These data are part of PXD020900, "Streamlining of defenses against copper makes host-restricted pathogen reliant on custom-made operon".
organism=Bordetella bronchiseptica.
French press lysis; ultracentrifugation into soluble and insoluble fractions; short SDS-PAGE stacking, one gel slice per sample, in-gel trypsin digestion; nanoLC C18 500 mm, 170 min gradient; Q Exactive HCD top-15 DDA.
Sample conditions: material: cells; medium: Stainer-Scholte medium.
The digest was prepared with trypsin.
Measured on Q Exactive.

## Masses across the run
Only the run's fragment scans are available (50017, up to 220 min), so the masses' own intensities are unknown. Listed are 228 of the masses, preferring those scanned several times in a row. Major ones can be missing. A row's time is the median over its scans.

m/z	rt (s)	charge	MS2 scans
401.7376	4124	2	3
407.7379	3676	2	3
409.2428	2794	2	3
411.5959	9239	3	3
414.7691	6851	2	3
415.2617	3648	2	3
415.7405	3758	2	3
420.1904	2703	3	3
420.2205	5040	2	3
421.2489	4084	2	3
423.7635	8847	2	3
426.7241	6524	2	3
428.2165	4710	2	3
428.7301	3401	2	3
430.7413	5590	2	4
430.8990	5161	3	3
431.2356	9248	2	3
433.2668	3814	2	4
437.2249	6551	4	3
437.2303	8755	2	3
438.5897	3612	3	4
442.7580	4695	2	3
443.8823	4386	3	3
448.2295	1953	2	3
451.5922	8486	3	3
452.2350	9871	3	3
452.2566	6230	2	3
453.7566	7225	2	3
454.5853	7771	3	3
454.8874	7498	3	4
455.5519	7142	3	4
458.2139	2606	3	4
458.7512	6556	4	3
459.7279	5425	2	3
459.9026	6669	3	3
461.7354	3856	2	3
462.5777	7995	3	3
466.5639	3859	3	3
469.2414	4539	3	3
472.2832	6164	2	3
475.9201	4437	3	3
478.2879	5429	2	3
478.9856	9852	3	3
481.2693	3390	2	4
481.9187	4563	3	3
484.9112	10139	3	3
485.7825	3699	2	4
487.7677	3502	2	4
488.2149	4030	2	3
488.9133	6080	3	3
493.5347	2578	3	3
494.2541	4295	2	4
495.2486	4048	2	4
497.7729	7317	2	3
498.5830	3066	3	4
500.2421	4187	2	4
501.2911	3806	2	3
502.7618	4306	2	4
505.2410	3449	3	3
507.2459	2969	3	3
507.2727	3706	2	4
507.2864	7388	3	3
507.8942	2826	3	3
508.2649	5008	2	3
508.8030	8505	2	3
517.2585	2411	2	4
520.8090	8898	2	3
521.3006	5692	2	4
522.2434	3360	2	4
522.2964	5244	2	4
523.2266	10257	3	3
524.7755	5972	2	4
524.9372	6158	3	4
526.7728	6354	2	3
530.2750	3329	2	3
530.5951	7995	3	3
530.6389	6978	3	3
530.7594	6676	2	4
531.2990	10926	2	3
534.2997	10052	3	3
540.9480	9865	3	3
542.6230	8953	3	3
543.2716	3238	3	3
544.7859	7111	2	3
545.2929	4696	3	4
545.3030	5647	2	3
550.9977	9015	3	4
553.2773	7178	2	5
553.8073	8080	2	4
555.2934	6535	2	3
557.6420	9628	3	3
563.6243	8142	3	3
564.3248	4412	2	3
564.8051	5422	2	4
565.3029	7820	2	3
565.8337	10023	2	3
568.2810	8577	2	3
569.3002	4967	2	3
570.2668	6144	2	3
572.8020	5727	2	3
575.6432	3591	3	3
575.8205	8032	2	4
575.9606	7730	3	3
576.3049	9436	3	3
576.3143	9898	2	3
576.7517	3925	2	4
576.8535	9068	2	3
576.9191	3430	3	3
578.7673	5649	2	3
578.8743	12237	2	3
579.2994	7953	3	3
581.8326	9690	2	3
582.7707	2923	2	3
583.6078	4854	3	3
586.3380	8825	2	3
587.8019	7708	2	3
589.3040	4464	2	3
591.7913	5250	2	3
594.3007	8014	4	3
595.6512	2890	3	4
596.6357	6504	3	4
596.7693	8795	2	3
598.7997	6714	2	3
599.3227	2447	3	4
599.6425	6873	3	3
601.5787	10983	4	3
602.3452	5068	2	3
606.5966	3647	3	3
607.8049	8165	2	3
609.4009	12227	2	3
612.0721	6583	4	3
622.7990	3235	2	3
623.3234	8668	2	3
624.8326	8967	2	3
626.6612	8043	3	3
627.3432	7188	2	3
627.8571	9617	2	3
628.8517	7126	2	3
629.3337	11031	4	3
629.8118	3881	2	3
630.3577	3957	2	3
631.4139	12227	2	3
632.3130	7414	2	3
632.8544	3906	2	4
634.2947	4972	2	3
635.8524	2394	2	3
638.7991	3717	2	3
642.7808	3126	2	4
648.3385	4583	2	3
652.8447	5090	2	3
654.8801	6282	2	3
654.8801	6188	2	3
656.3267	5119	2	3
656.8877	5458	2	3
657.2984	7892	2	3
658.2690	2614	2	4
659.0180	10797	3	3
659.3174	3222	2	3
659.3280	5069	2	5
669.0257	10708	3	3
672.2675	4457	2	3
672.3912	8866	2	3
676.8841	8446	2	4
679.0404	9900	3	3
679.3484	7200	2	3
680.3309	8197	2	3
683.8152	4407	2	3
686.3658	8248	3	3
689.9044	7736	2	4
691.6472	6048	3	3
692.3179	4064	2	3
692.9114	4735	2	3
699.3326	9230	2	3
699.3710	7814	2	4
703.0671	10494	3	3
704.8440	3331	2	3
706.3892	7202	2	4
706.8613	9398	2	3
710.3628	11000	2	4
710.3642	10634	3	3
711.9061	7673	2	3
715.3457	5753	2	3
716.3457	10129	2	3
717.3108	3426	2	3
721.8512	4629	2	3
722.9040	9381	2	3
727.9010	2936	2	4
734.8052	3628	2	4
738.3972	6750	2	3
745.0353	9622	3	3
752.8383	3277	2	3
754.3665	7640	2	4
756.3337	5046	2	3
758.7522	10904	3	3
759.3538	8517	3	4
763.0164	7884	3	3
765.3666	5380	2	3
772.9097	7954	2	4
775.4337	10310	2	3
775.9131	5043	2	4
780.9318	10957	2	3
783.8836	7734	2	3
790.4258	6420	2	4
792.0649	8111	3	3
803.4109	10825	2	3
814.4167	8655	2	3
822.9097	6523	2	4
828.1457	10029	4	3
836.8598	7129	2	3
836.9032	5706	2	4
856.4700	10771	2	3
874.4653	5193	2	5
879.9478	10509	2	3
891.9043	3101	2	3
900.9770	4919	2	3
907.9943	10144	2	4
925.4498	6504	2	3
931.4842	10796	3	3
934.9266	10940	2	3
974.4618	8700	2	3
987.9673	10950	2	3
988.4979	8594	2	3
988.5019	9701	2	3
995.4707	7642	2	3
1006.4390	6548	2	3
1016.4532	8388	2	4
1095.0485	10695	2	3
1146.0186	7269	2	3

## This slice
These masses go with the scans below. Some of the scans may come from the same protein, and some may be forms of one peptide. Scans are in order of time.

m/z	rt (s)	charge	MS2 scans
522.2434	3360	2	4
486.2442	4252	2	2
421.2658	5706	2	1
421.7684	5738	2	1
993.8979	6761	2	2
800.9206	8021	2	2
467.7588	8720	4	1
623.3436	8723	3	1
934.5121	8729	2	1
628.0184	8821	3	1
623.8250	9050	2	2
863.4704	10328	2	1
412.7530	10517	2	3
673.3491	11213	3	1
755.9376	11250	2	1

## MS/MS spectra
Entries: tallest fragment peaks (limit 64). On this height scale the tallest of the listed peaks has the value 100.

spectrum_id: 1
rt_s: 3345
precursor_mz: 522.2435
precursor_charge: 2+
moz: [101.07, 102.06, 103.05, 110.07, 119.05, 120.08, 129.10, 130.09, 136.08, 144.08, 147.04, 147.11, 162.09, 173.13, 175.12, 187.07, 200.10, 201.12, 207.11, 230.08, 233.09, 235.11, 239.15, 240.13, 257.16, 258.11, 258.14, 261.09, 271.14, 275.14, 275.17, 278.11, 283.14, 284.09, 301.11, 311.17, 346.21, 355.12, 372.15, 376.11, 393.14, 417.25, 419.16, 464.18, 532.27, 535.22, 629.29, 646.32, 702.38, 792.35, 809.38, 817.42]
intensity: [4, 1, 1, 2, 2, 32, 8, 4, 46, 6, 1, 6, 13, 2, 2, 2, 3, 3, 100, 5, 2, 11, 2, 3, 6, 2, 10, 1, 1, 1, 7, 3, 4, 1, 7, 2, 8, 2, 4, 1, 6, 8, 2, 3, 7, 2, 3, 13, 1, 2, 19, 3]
Candidates, best first: {"SFYNDAAQK": 0.99}
From: Universal stress family protein (L490_4361, A0ABR4RLR1)
Labelled peaks: y1 +K = 147.11; y2 +Q = 275.17; y3 +A = 346.21; y4 +A = 417.25; y5 +D = 532.27; y6 +N = 646.32; y7 +Y = 809.38; b2 +SF = 235.11; y1-H2O = 129.10; y1-NH3 = 130.09; y2-H2O = 257.16; y2-NH3 = 258.14; y6-NH3 = 629.29; y7-NH3 = 792.35; a2 = 207.11; int. DA = 187.07; int. AQ = 200.10; int. ND = 230.08; int. DAA = 258.11; int. AAQ = 271.14; int. YN = 278.11; int. NDA = 301.11; int. NDAA = 372.15; int. YND = 393.14; int. YNDA = 464.18; Imm-Q = 101.07; Imm-F = 120.08; Imm-Y = 136.08

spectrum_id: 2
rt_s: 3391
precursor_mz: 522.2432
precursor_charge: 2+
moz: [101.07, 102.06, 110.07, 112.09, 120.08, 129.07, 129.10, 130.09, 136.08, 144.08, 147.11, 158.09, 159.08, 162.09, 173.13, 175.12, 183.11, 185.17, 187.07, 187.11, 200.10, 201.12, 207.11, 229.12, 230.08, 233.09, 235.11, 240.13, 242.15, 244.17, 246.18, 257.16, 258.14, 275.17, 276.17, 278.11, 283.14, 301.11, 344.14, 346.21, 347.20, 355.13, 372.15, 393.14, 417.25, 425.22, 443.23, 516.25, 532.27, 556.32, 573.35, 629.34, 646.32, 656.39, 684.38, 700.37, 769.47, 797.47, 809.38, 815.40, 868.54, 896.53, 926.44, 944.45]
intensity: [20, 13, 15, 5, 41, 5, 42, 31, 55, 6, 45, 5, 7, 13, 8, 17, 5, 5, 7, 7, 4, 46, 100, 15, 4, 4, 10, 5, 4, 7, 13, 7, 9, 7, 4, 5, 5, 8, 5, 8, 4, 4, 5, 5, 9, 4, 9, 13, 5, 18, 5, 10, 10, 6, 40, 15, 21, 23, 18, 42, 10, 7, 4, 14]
The same precursor as scan 1. Recurring here: that scan's b2, y1, y2, y3, y4, y5, y6 and y7.
Candidates, best first: {"SFYNDAAQK": 0.99}
From: Universal stress family protein (L490_4361, A0ABR4RLR1)
Labelled peaks: y1 +K = 147.11; y2 +Q = 275.17; y3 +A = 346.21; y4 +A = 417.25; y5 +D = 532.27; y6 +N = 646.32; y7 +Y = 809.38; b2 +SF = 235.11; y1-H2O = 129.10; y1-NH3 = 130.09; y2-H2O = 257.16; y2-NH3 = 258.14; a2 = 207.11; int. NDA = 301.11; int. NDAA = 372.15; int. YND = 393.14; Imm-Q = 101.07; Imm-F = 120.08; Imm-Y = 136.08
Likely also present: RNATLQLVK, 2+, precursor 521.82. Ions: y2 = 246.18; b4 = 443.23; b5 = 556.32; b6 = 684.38; b7 = 797.47; b8 = 896.53

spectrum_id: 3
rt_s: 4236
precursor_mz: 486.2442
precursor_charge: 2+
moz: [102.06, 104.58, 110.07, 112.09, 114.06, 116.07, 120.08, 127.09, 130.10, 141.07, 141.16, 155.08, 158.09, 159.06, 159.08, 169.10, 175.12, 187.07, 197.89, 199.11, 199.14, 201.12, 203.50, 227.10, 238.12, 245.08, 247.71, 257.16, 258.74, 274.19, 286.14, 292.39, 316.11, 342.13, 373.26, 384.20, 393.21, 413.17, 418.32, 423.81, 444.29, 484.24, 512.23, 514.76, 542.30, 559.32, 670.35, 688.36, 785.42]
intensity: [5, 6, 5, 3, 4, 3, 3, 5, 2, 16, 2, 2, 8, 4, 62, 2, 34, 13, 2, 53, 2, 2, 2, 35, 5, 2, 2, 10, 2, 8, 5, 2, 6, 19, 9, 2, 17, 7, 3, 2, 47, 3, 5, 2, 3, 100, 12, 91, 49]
Candidates, best first: {"DAPEDAVVR": 0.99}
From: Universal stress family protein (L490_4361, A0ABR4RLR1)
Labelled peaks: y1 +R = 175.12; y2 +V = 274.19; y3 +V = 373.26; y4 +A = 444.29; y5 +D = 559.32; y6 +E = 688.36; y7 +P = 785.42; y7++ = 393.21; b2 +DA = 187.07; b4 +PE = 413.17; y1-NH3 = 158.09; y2-NH3 = 257.16; y5-NH3 = 542.30; y6-H2O = 670.35; y7-H2O++ = 384.20; a2 = 159.08; int. AP = 169.10; int. PE-CO = 199.11; int. VV = 199.14; int. PE = 227.10; int. ED = 245.08; int. DAV = 286.14; int. EDA = 316.11; int. PED = 342.13; int. PEDAV = 512.23; Imm-E = 102.06; Imm-R-NH3 = 112.09

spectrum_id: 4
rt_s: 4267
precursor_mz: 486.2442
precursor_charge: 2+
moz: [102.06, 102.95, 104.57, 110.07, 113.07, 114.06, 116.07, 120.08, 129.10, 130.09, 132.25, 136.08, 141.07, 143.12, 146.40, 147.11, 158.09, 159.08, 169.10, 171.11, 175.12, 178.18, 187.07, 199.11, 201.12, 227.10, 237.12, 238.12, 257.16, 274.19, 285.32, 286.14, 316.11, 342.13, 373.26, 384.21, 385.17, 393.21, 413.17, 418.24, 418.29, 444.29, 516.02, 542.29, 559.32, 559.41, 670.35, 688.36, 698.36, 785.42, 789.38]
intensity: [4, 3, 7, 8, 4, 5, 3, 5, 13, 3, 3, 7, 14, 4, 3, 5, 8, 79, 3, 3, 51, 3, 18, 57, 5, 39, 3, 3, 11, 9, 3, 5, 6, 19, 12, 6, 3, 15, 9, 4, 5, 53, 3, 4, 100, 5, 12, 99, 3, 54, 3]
Same precursor as scan 3. The peaks in common include scan 3's y1, y2, y3, y4, y5, y6, y7 and y7++.
Candidates, best first: {"DAPEDAVVR": 0.99}
From: Universal stress family protein (L490_4361, A0ABR4RLR1)
Labelled peaks: y1 +R = 175.12; y2 +V = 274.19; y3 +V = 373.26; y4 +A = 444.29; y5 +D = 559.32; y6 +E = 688.36; y7 +P = 785.42; y7++ = 393.21; b2 +DA = 187.07; b4 +PE = 413.17; y1-NH3 = 158.09; y2-NH3 = 257.16; y5-NH3 = 542.29; y6-H2O = 670.35; y7-H2O++ = 384.21; a2 = 159.08; int. AV-CO = 143.12; int. AP = 169.10; int. AV = 171.11; int. PE-CO = 199.11; int. PE = 227.10; int. DAV = 286.14; int. EDA = 316.11; int. PED = 342.13; Imm-E = 102.06

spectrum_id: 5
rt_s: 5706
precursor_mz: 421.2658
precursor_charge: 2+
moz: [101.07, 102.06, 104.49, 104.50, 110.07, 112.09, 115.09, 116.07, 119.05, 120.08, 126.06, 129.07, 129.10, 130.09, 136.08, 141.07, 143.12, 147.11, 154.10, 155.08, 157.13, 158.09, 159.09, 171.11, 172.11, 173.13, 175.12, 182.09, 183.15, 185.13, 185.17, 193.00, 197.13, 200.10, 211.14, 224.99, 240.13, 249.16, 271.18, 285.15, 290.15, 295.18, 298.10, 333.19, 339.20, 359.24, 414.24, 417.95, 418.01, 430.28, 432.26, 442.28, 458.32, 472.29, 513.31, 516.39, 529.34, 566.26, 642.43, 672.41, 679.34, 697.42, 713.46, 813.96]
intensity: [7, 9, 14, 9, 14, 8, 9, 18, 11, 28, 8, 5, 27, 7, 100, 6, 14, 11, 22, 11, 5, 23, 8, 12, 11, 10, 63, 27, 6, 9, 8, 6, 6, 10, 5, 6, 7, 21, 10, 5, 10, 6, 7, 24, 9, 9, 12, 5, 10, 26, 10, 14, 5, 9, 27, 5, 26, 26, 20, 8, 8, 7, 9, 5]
Candidates, best first: {"QALVAALR": 0.99}
From: Universal stress family protein (L490_4361, A0ABR4RLR1)
Labelled peaks: y1 +R = 175.12; y3 +AL = 359.24; y4 +A = 430.28; y5 +V = 529.34; y6 +L = 642.43; y7 +A = 713.46; b2 +QA = 200.10; y1-NH3 = 158.09; y2-NH3 = 271.18; b2-H2O = 182.09; b3-H2O = 295.18; a1 = 101.07; a2 = 172.11; Imm-R-NH3 = 112.09

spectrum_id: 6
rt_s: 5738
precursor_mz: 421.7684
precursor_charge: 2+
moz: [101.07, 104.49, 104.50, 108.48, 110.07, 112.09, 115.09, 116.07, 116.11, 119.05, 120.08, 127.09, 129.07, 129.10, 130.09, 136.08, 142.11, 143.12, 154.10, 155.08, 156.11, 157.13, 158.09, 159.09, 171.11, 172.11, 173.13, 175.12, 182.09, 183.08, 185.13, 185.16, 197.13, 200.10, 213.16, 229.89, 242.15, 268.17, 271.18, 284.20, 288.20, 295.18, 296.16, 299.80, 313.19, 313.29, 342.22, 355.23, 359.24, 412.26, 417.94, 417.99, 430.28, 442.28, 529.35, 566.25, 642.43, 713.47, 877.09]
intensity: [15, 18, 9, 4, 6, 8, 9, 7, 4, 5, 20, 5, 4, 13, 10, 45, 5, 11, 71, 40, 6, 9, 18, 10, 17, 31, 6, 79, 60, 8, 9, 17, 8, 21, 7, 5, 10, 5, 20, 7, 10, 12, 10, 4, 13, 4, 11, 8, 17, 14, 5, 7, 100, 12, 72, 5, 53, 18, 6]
Candidates, best first: {"QALVAALR via the M+1 peak": 0.99}
From: Universal stress family protein (L490_4361, A0ABR4RLR1)
Labelled peaks: y1 +R = 175.12; y2 +L = 288.20; y3 +A = 359.24; y4 +A = 430.28; y5 +V = 529.35; y6 +L = 642.43; y7 +A = 713.47; b2 +QA = 200.10; b3 +L = 313.19; y1-NH3 = 158.09; y2-NH3 = 271.18; y3-NH3 = 342.22; b2-H2O = 182.09; b2-NH3 = 183.08; b3-H2O = 295.18; b3-NH3 = 296.16; a1 = 101.07; a2 = 172.11; int. VA-CO = 143.12; int. AL-CO = 157.13; int. VA = 171.11; int. AL = 185.13; int. LV-CO = 185.16; int. LV = 213.16; int. VAA = 242.15; int. ALV = 284.20; int. ALVA = 355.23; Imm-R-NH3 = 112.09

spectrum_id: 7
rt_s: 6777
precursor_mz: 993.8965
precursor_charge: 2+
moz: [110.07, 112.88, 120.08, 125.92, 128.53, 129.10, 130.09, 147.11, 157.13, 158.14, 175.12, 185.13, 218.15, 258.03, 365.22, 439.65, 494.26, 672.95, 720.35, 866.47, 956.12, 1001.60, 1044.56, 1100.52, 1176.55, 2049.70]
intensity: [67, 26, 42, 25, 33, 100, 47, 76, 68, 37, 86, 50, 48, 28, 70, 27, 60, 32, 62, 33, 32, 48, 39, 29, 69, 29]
Candidates, best first: not identified

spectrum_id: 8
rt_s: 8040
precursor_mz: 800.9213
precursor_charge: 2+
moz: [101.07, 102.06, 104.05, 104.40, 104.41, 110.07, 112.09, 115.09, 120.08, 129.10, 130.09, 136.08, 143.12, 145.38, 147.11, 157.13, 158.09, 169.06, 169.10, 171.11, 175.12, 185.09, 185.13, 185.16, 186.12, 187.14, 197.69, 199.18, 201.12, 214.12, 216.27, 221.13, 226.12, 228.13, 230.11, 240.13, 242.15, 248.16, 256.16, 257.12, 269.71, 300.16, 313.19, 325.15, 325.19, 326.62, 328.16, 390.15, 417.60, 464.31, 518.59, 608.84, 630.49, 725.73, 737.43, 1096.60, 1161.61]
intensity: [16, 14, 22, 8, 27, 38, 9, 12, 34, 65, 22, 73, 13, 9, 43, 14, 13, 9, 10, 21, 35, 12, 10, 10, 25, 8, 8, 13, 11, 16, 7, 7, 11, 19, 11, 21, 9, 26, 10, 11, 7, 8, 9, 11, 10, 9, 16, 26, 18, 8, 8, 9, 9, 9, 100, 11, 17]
Candidates, best first: no reliable match

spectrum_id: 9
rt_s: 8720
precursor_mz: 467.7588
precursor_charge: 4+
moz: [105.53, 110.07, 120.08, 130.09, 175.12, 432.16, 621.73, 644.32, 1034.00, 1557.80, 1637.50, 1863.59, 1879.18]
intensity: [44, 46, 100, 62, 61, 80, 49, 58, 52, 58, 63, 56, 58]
Candidates, best first: {"RC(cam)DLVVTGTHGLTGILR": 0.60}
From: Universal stress family protein (L490_4361, A0ABR4RLR1), if the peptide is right
Labelled peaks: y1 +R = 175.12; b3 +RC(cam)D = 432.16; b5 +LV = 644.32; Imm-H = 110.07

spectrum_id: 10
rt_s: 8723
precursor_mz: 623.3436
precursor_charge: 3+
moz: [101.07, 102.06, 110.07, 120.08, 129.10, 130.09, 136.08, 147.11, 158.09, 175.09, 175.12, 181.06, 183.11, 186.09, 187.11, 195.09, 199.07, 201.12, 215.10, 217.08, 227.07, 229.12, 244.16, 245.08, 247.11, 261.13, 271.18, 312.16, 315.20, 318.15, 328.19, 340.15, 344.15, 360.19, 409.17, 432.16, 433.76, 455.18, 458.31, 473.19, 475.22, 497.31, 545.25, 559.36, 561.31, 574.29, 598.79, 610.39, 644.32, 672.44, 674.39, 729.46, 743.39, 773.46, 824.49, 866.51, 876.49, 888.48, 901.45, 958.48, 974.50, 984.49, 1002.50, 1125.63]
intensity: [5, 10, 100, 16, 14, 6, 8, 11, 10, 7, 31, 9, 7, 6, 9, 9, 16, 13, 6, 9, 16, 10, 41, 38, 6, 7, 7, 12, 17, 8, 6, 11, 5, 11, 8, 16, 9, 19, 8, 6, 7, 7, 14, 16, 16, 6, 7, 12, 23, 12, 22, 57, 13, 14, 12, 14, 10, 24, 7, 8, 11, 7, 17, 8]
Candidates, best first: {"RC(cam)DLVVTGTHGLTGILR": 0.99}
From: Universal stress family protein (L490_4361, A0ABR4RLR1)
Labelled peaks: y1 +R = 175.12; y4 +GIL = 458.31; y5 +T = 559.36; y6 +L = 672.44; y7 +G = 729.46; y8 +H = 866.51; y8++ = 433.76; y11 +TGT = 1125.63; b3 +RC(cam)D = 432.16; b4 +L = 545.25; b5 +V = 644.32; b6 +V = 743.39; b8 +TG = 901.45; b9 +T = 1002.50; b11++ +HG = 598.79; y1-NH3 = 158.09; y2-NH3 = 271.18; b9-H2O = 984.49; a9 = 974.50; int. VT-H2O = 183.11; int. HG = 195.09; int. VT = 201.12; int. DL = 229.12; int. DLV = 328.19; Imm-H = 110.07
Likely also present: EDIDVIM(ox)VAPK, 2+, precursor 623.32. Ions: y1 = 147.11; y2 = 244.16; b2 = 245.08; y3 = 315.20; b4 = 473.19; y5 = 561.31; y6 = 674.39; y7 = 773.46; y8 = 888.48

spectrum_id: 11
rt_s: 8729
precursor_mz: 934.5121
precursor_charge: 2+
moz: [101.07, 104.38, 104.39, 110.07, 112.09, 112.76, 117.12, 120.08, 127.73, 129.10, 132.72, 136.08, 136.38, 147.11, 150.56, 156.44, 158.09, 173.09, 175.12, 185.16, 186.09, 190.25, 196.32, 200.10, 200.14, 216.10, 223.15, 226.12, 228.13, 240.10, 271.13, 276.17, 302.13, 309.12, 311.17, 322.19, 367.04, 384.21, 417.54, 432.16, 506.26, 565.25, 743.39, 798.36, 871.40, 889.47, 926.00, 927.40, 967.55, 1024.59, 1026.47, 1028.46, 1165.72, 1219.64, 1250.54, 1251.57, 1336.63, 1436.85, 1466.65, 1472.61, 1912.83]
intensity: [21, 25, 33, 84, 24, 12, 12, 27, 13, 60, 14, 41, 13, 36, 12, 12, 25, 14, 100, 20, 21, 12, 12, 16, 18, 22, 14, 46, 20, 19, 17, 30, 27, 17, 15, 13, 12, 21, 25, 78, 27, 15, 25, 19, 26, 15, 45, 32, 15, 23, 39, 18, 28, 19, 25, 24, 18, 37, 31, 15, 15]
The same neutral mass as scan 10, at another charge and at about the same time. Recurring here: that scan's b3, b6 and y1.
Candidates, best first: {"RC(cam)DLVVTGTHGLTGILR": 0.90}
From: Universal stress family protein (L490_4361, A0ABR4RLR1)
Labelled peaks: y1 +R = 175.12; y10 = 1024.59; y14 = 1436.85; b3 +RC(cam)D = 432.16; b6 +LVV = 743.39; y1-NH3 = 158.09; precursor-NH3++ = 926.00; Imm-H = 110.07; Imm-R-NH3 = 112.09

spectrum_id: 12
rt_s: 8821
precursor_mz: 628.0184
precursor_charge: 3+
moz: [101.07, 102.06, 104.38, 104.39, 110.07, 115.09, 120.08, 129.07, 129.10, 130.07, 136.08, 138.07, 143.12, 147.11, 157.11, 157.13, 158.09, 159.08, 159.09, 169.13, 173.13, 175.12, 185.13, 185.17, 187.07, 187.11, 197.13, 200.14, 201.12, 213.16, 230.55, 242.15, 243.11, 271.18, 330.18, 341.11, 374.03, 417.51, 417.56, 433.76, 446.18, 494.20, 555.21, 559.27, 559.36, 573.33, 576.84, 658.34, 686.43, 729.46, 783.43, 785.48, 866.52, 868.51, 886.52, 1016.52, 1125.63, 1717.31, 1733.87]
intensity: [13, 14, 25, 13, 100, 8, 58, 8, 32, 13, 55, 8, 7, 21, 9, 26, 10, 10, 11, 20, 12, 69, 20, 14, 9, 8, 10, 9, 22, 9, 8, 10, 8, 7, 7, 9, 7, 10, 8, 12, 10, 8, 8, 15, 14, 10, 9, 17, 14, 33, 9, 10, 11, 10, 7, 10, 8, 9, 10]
Candidates, best first: no reliable match

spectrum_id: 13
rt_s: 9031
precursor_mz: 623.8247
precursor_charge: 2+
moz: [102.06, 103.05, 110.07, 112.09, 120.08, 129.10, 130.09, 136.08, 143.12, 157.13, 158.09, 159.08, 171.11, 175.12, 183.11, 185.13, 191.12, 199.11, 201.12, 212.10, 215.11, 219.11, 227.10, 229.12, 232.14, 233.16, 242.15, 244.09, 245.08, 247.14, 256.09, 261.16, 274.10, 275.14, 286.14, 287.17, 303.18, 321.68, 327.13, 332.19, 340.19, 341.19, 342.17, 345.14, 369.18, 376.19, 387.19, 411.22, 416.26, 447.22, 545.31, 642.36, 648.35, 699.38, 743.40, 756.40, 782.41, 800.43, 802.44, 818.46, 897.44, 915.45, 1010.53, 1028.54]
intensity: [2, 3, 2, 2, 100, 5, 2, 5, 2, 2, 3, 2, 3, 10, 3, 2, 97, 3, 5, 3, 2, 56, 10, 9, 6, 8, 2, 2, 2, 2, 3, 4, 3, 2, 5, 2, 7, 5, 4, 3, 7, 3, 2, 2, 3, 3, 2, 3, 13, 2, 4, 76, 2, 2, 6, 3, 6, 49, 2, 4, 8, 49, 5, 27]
Candidates, best first: {"AFLDGTPELAGR": 0.99}
From: Universal stress family protein (L490_4361, A0ABR4RLR1)
Labelled peaks: y1 +R = 175.12; y2 +G = 232.14; y3 +A = 303.18; y4 +L = 416.26; y5 +E = 545.31; y6 +P = 642.36; y6++ = 321.68; y7 +T = 743.40; y8 +G = 800.43; y9 +D = 915.45; y10 +L = 1028.54; b2 +AF = 219.11; b3 +L = 332.19; b4 +D = 447.22; y1-NH3 = 158.09; y2-NH3 = 215.11; y8-H2O = 782.41; y9-H2O = 897.44; y10-H2O = 1010.53; a2 = 191.12; int. LA-CO = 157.13; int. GT = 159.08; int. TP-CO = 171.11; int. LA = 185.13; int. TP = 199.11; int. LD-CO = 201.12; int. PE = 227.10; int. LD = 229.12; int. FL-CO = 233.16; int. LAG = 242.15; int. DGT-H2O = 256.09; int. FL = 261.16; int. DGT = 274.10; int. LDG = 286.14; int. PEL = 340.19; int. FLD = 376.19; int. LDGT = 387.19; int. PELA = 411.22; Imm-E = 102.06; Imm-R-NH3 = 112.09; Imm-F = 120.08

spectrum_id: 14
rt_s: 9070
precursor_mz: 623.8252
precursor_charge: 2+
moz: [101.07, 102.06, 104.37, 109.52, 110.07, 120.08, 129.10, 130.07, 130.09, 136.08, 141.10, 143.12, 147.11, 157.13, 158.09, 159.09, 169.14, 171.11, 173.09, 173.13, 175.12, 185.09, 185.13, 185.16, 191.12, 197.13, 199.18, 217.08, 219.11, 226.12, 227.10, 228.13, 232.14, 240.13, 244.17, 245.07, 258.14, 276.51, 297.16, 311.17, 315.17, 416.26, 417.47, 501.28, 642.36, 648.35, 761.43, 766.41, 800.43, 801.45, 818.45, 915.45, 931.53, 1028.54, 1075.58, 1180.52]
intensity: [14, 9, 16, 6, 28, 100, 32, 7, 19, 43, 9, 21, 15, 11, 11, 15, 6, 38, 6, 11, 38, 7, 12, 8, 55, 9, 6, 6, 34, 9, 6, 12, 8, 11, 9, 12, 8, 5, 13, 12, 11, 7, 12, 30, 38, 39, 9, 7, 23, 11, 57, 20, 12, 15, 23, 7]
The same precursor as scan 13. Shared peaks include that scan's b2, y1, y2, y4, y6, y8, y9 and y10.
Candidates, best first: {"AFLDGTPELAGR": 0.99}
From: Universal stress family protein (L490_4361, A0ABR4RLR1)
Labelled peaks: y1 +R = 175.12; y2 +G = 232.14; y4 +LA = 416.26; y6 +PE = 642.36; y8 +GT = 800.43; y9 +D = 915.45; y10 +L = 1028.54; b2 +AF = 219.11; y1-NH3 = 158.09; a2 = 191.12; Imm-E = 102.06; Imm-F = 120.08

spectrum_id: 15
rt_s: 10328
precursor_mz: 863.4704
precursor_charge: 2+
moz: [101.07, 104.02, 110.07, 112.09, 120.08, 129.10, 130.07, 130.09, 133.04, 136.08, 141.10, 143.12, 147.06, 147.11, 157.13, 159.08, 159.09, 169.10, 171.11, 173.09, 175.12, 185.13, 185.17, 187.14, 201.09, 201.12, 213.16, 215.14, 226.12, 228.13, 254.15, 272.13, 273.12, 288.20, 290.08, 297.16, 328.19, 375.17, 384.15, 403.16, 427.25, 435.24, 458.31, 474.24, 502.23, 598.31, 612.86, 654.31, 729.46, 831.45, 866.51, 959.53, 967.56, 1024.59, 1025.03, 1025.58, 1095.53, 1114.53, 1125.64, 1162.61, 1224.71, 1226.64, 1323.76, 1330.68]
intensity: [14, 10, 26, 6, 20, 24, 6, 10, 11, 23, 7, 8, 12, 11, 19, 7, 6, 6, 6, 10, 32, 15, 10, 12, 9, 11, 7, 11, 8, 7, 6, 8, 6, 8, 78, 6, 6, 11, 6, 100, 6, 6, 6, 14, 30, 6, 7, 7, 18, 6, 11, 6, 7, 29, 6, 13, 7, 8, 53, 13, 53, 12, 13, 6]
Candidates, best first: unassigned

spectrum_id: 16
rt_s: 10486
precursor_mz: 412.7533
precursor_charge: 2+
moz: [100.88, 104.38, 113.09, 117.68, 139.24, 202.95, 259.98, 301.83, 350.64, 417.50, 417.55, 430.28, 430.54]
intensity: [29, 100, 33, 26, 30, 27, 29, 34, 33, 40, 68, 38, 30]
Candidates, best first: {"(pyro)-QALVAALR": 0.60}
From: Universal stress family protein (L490_4361, A0ABR4RLR1), if the peptide is right
Labelled peaks: y4 = 430.28

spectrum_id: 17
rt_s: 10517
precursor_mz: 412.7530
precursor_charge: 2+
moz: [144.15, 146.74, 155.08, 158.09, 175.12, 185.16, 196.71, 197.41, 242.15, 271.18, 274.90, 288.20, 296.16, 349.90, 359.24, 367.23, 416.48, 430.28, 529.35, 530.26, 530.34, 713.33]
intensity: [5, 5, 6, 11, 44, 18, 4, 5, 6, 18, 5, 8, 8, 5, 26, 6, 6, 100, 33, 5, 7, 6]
Against scan 5, the neutral mass is about 17.03 Da lighter. Shared peaks include scan 5's y1, y3, y4 and y5.
Candidates, best first: {"(pyro)-QALVAALR": 0.99}
From: Universal stress family protein (L490_4361, A0ABR4RLR1)
Labelled peaks: y1 +R = 175.12; y2 +L = 288.20; y3 +A = 359.24; y4 +A = 430.28; y5 +V = 529.35; b3 +(pyro)-QAL = 296.16; y1-NH3 = 158.09; y2-NH3 = 271.18; a2 = 155.08; int. VAA = 242.15

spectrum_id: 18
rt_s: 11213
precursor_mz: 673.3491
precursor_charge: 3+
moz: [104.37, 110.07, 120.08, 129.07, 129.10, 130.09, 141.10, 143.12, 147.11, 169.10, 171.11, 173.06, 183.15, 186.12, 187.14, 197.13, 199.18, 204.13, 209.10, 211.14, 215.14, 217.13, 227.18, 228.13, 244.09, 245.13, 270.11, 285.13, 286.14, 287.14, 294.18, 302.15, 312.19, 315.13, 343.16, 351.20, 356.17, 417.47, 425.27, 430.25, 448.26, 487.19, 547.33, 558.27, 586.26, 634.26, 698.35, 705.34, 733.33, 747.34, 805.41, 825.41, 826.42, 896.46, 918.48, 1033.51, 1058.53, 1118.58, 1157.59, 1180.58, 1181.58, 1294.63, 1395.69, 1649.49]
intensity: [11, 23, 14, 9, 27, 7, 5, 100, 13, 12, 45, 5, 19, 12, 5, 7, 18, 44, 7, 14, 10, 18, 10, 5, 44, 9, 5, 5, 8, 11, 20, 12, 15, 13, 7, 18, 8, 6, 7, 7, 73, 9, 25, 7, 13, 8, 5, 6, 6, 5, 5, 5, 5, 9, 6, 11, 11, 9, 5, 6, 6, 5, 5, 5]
Candidates, best first: {"VAGDAPLTLFHAYDVPFGK": 0.99}
From: Universal stress family protein (L490_4361, A0ABR4RLR1)
Labelled peaks: y1 +K = 147.11; y2 +G = 204.13; y3 +F = 351.20; y4 +P = 448.26; y5 +V = 547.33; y7 +YD = 825.41; y8 +A = 896.46; y9 +H = 1033.51; y10 +F = 1180.58; b2 +VA = 171.11; b3 +G = 228.13; b4 +D = 343.16; y1-H2O = 129.10; y1-NH3 = 130.09; y2-H2O = 186.12; y4-H2O = 430.25; a2 = 143.12; int. AG = 129.07; int. AP-CO = 141.10; int. AP = 169.10; int. GD = 173.06; int. PL-CO = 183.15; int. LT-CO = 187.14; int. VP = 197.13; int. HA = 209.10; int. PL = 211.14; int. LT = 215.14; int. PF-CO = 217.13; int. AGD = 244.09; int. PF = 245.13; int. FH = 285.13; int. PLT-H2O = 294.18; int. PFG = 302.15; int. PLT = 312.19; int. AGDA = 315.13; int. FHA = 356.17; int. PLTL = 425.27; int. HAYD = 487.19; Imm-H = 110.07; Imm-F = 120.08; y10 M+1 = 1181.58

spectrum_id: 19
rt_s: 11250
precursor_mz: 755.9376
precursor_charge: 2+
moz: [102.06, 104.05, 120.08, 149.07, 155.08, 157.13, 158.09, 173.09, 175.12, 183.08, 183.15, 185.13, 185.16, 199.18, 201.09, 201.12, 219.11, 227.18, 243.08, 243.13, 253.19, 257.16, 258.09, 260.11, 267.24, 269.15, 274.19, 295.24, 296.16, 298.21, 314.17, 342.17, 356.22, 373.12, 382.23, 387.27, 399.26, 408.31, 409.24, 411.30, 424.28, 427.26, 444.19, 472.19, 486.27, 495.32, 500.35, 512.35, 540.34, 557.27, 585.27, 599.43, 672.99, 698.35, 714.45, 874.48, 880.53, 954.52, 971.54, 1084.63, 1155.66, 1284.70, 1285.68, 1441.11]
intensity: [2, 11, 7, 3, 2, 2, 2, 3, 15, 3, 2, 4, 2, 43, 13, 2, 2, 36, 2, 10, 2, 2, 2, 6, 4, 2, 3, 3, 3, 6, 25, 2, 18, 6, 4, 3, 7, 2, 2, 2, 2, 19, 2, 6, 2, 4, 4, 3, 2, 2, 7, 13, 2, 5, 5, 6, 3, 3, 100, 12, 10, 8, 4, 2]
Candidates, best first: {"LLEALPC(cam)DVLIVR": 0.99}
From: Universal stress family protein (L490_4361, A0ABR4RLR1)
Labelled peaks: y1 +R = 175.12; y2 +V = 274.19; y3 +I = 387.27; y4 +L = 500.35; y5 +V = 599.43; y6 +D = 714.45; y7 +C(cam) = 874.48; y8 +P = 971.54; y8++ = 486.27; y9 +L = 1084.63; y10 +A = 1155.66; y11 +E = 1284.70; b2 +LL = 227.18; b3 +E = 356.22; b4 +A = 427.26; b5 +L = 540.34; y1-NH3 = 158.09; y2-NH3 = 257.16; b4-H2O = 409.24; a2 = 199.18; a4 = 399.26; a5 = 512.35; int. AL-CO = 157.13; int. EA-CO = 173.09; int. EA-H2O = 183.08; int. AL = 185.13; int. EA = 201.09; int. LE = 243.13; int. PC(cam) = 258.09; int. LEA-H2O = 296.16; int. LEA = 314.17; int. PC(cam)D = 373.12; int. PC(cam)DV = 472.19; int. PC(cam)DVL = 585.27; int. PC(cam)DVLI = 698.35; Imm-E = 102.06

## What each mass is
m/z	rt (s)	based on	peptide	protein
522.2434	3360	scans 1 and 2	SFYNDAAQK	Universal stress family protein (A0ABR4RLR1)
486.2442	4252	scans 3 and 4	DAPEDAVVR	Universal stress family protein (A0ABR4RLR1)
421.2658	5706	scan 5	QALVAALR	Universal stress family protein (A0ABR4RLR1)
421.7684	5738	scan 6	QALVAALR via the M+1 peak	Universal stress family protein (A0ABR4RLR1)
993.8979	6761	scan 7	no label	-
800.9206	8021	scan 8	no label	-
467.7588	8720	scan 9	RC(cam)DLVVTGTHGLTGILR (uncertain)	Universal stress family protein (A0ABR4RLR1), if the peptide is right
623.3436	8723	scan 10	RC(cam)DLVVTGTHGLTGILR	Universal stress family protein (A0ABR4RLR1)
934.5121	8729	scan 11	RC(cam)DLVVTGTHGLTGILR	Universal stress family protein (A0ABR4RLR1)
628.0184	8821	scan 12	no label	-
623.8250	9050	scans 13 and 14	AFLDGTPELAGR	Universal stress family protein (A0ABR4RLR1)
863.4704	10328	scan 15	no label	-
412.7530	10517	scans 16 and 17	(pyro)-QALVAALR	Universal stress family protein (A0ABR4RLR1)
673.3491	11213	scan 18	VAGDAPLTLFHAYDVPFGK	Universal stress family protein (A0ABR4RLR1)
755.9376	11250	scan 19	LLEALPC(cam)DVLIVR	Universal stress family protein (A0ABR4RLR1)

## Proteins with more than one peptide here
- Scans 1, 2, 3, 4, 5, 6, 10, 11, 13, 14, 17, 18 and 19: 7 peptides of Universal stress family protein (L490_4361, A0ABR4RLR1). These scans cover residues 161-205, 208-219, 243-259 and 269-281 of its 288 residues. Scans 9 and 16 may belong here too.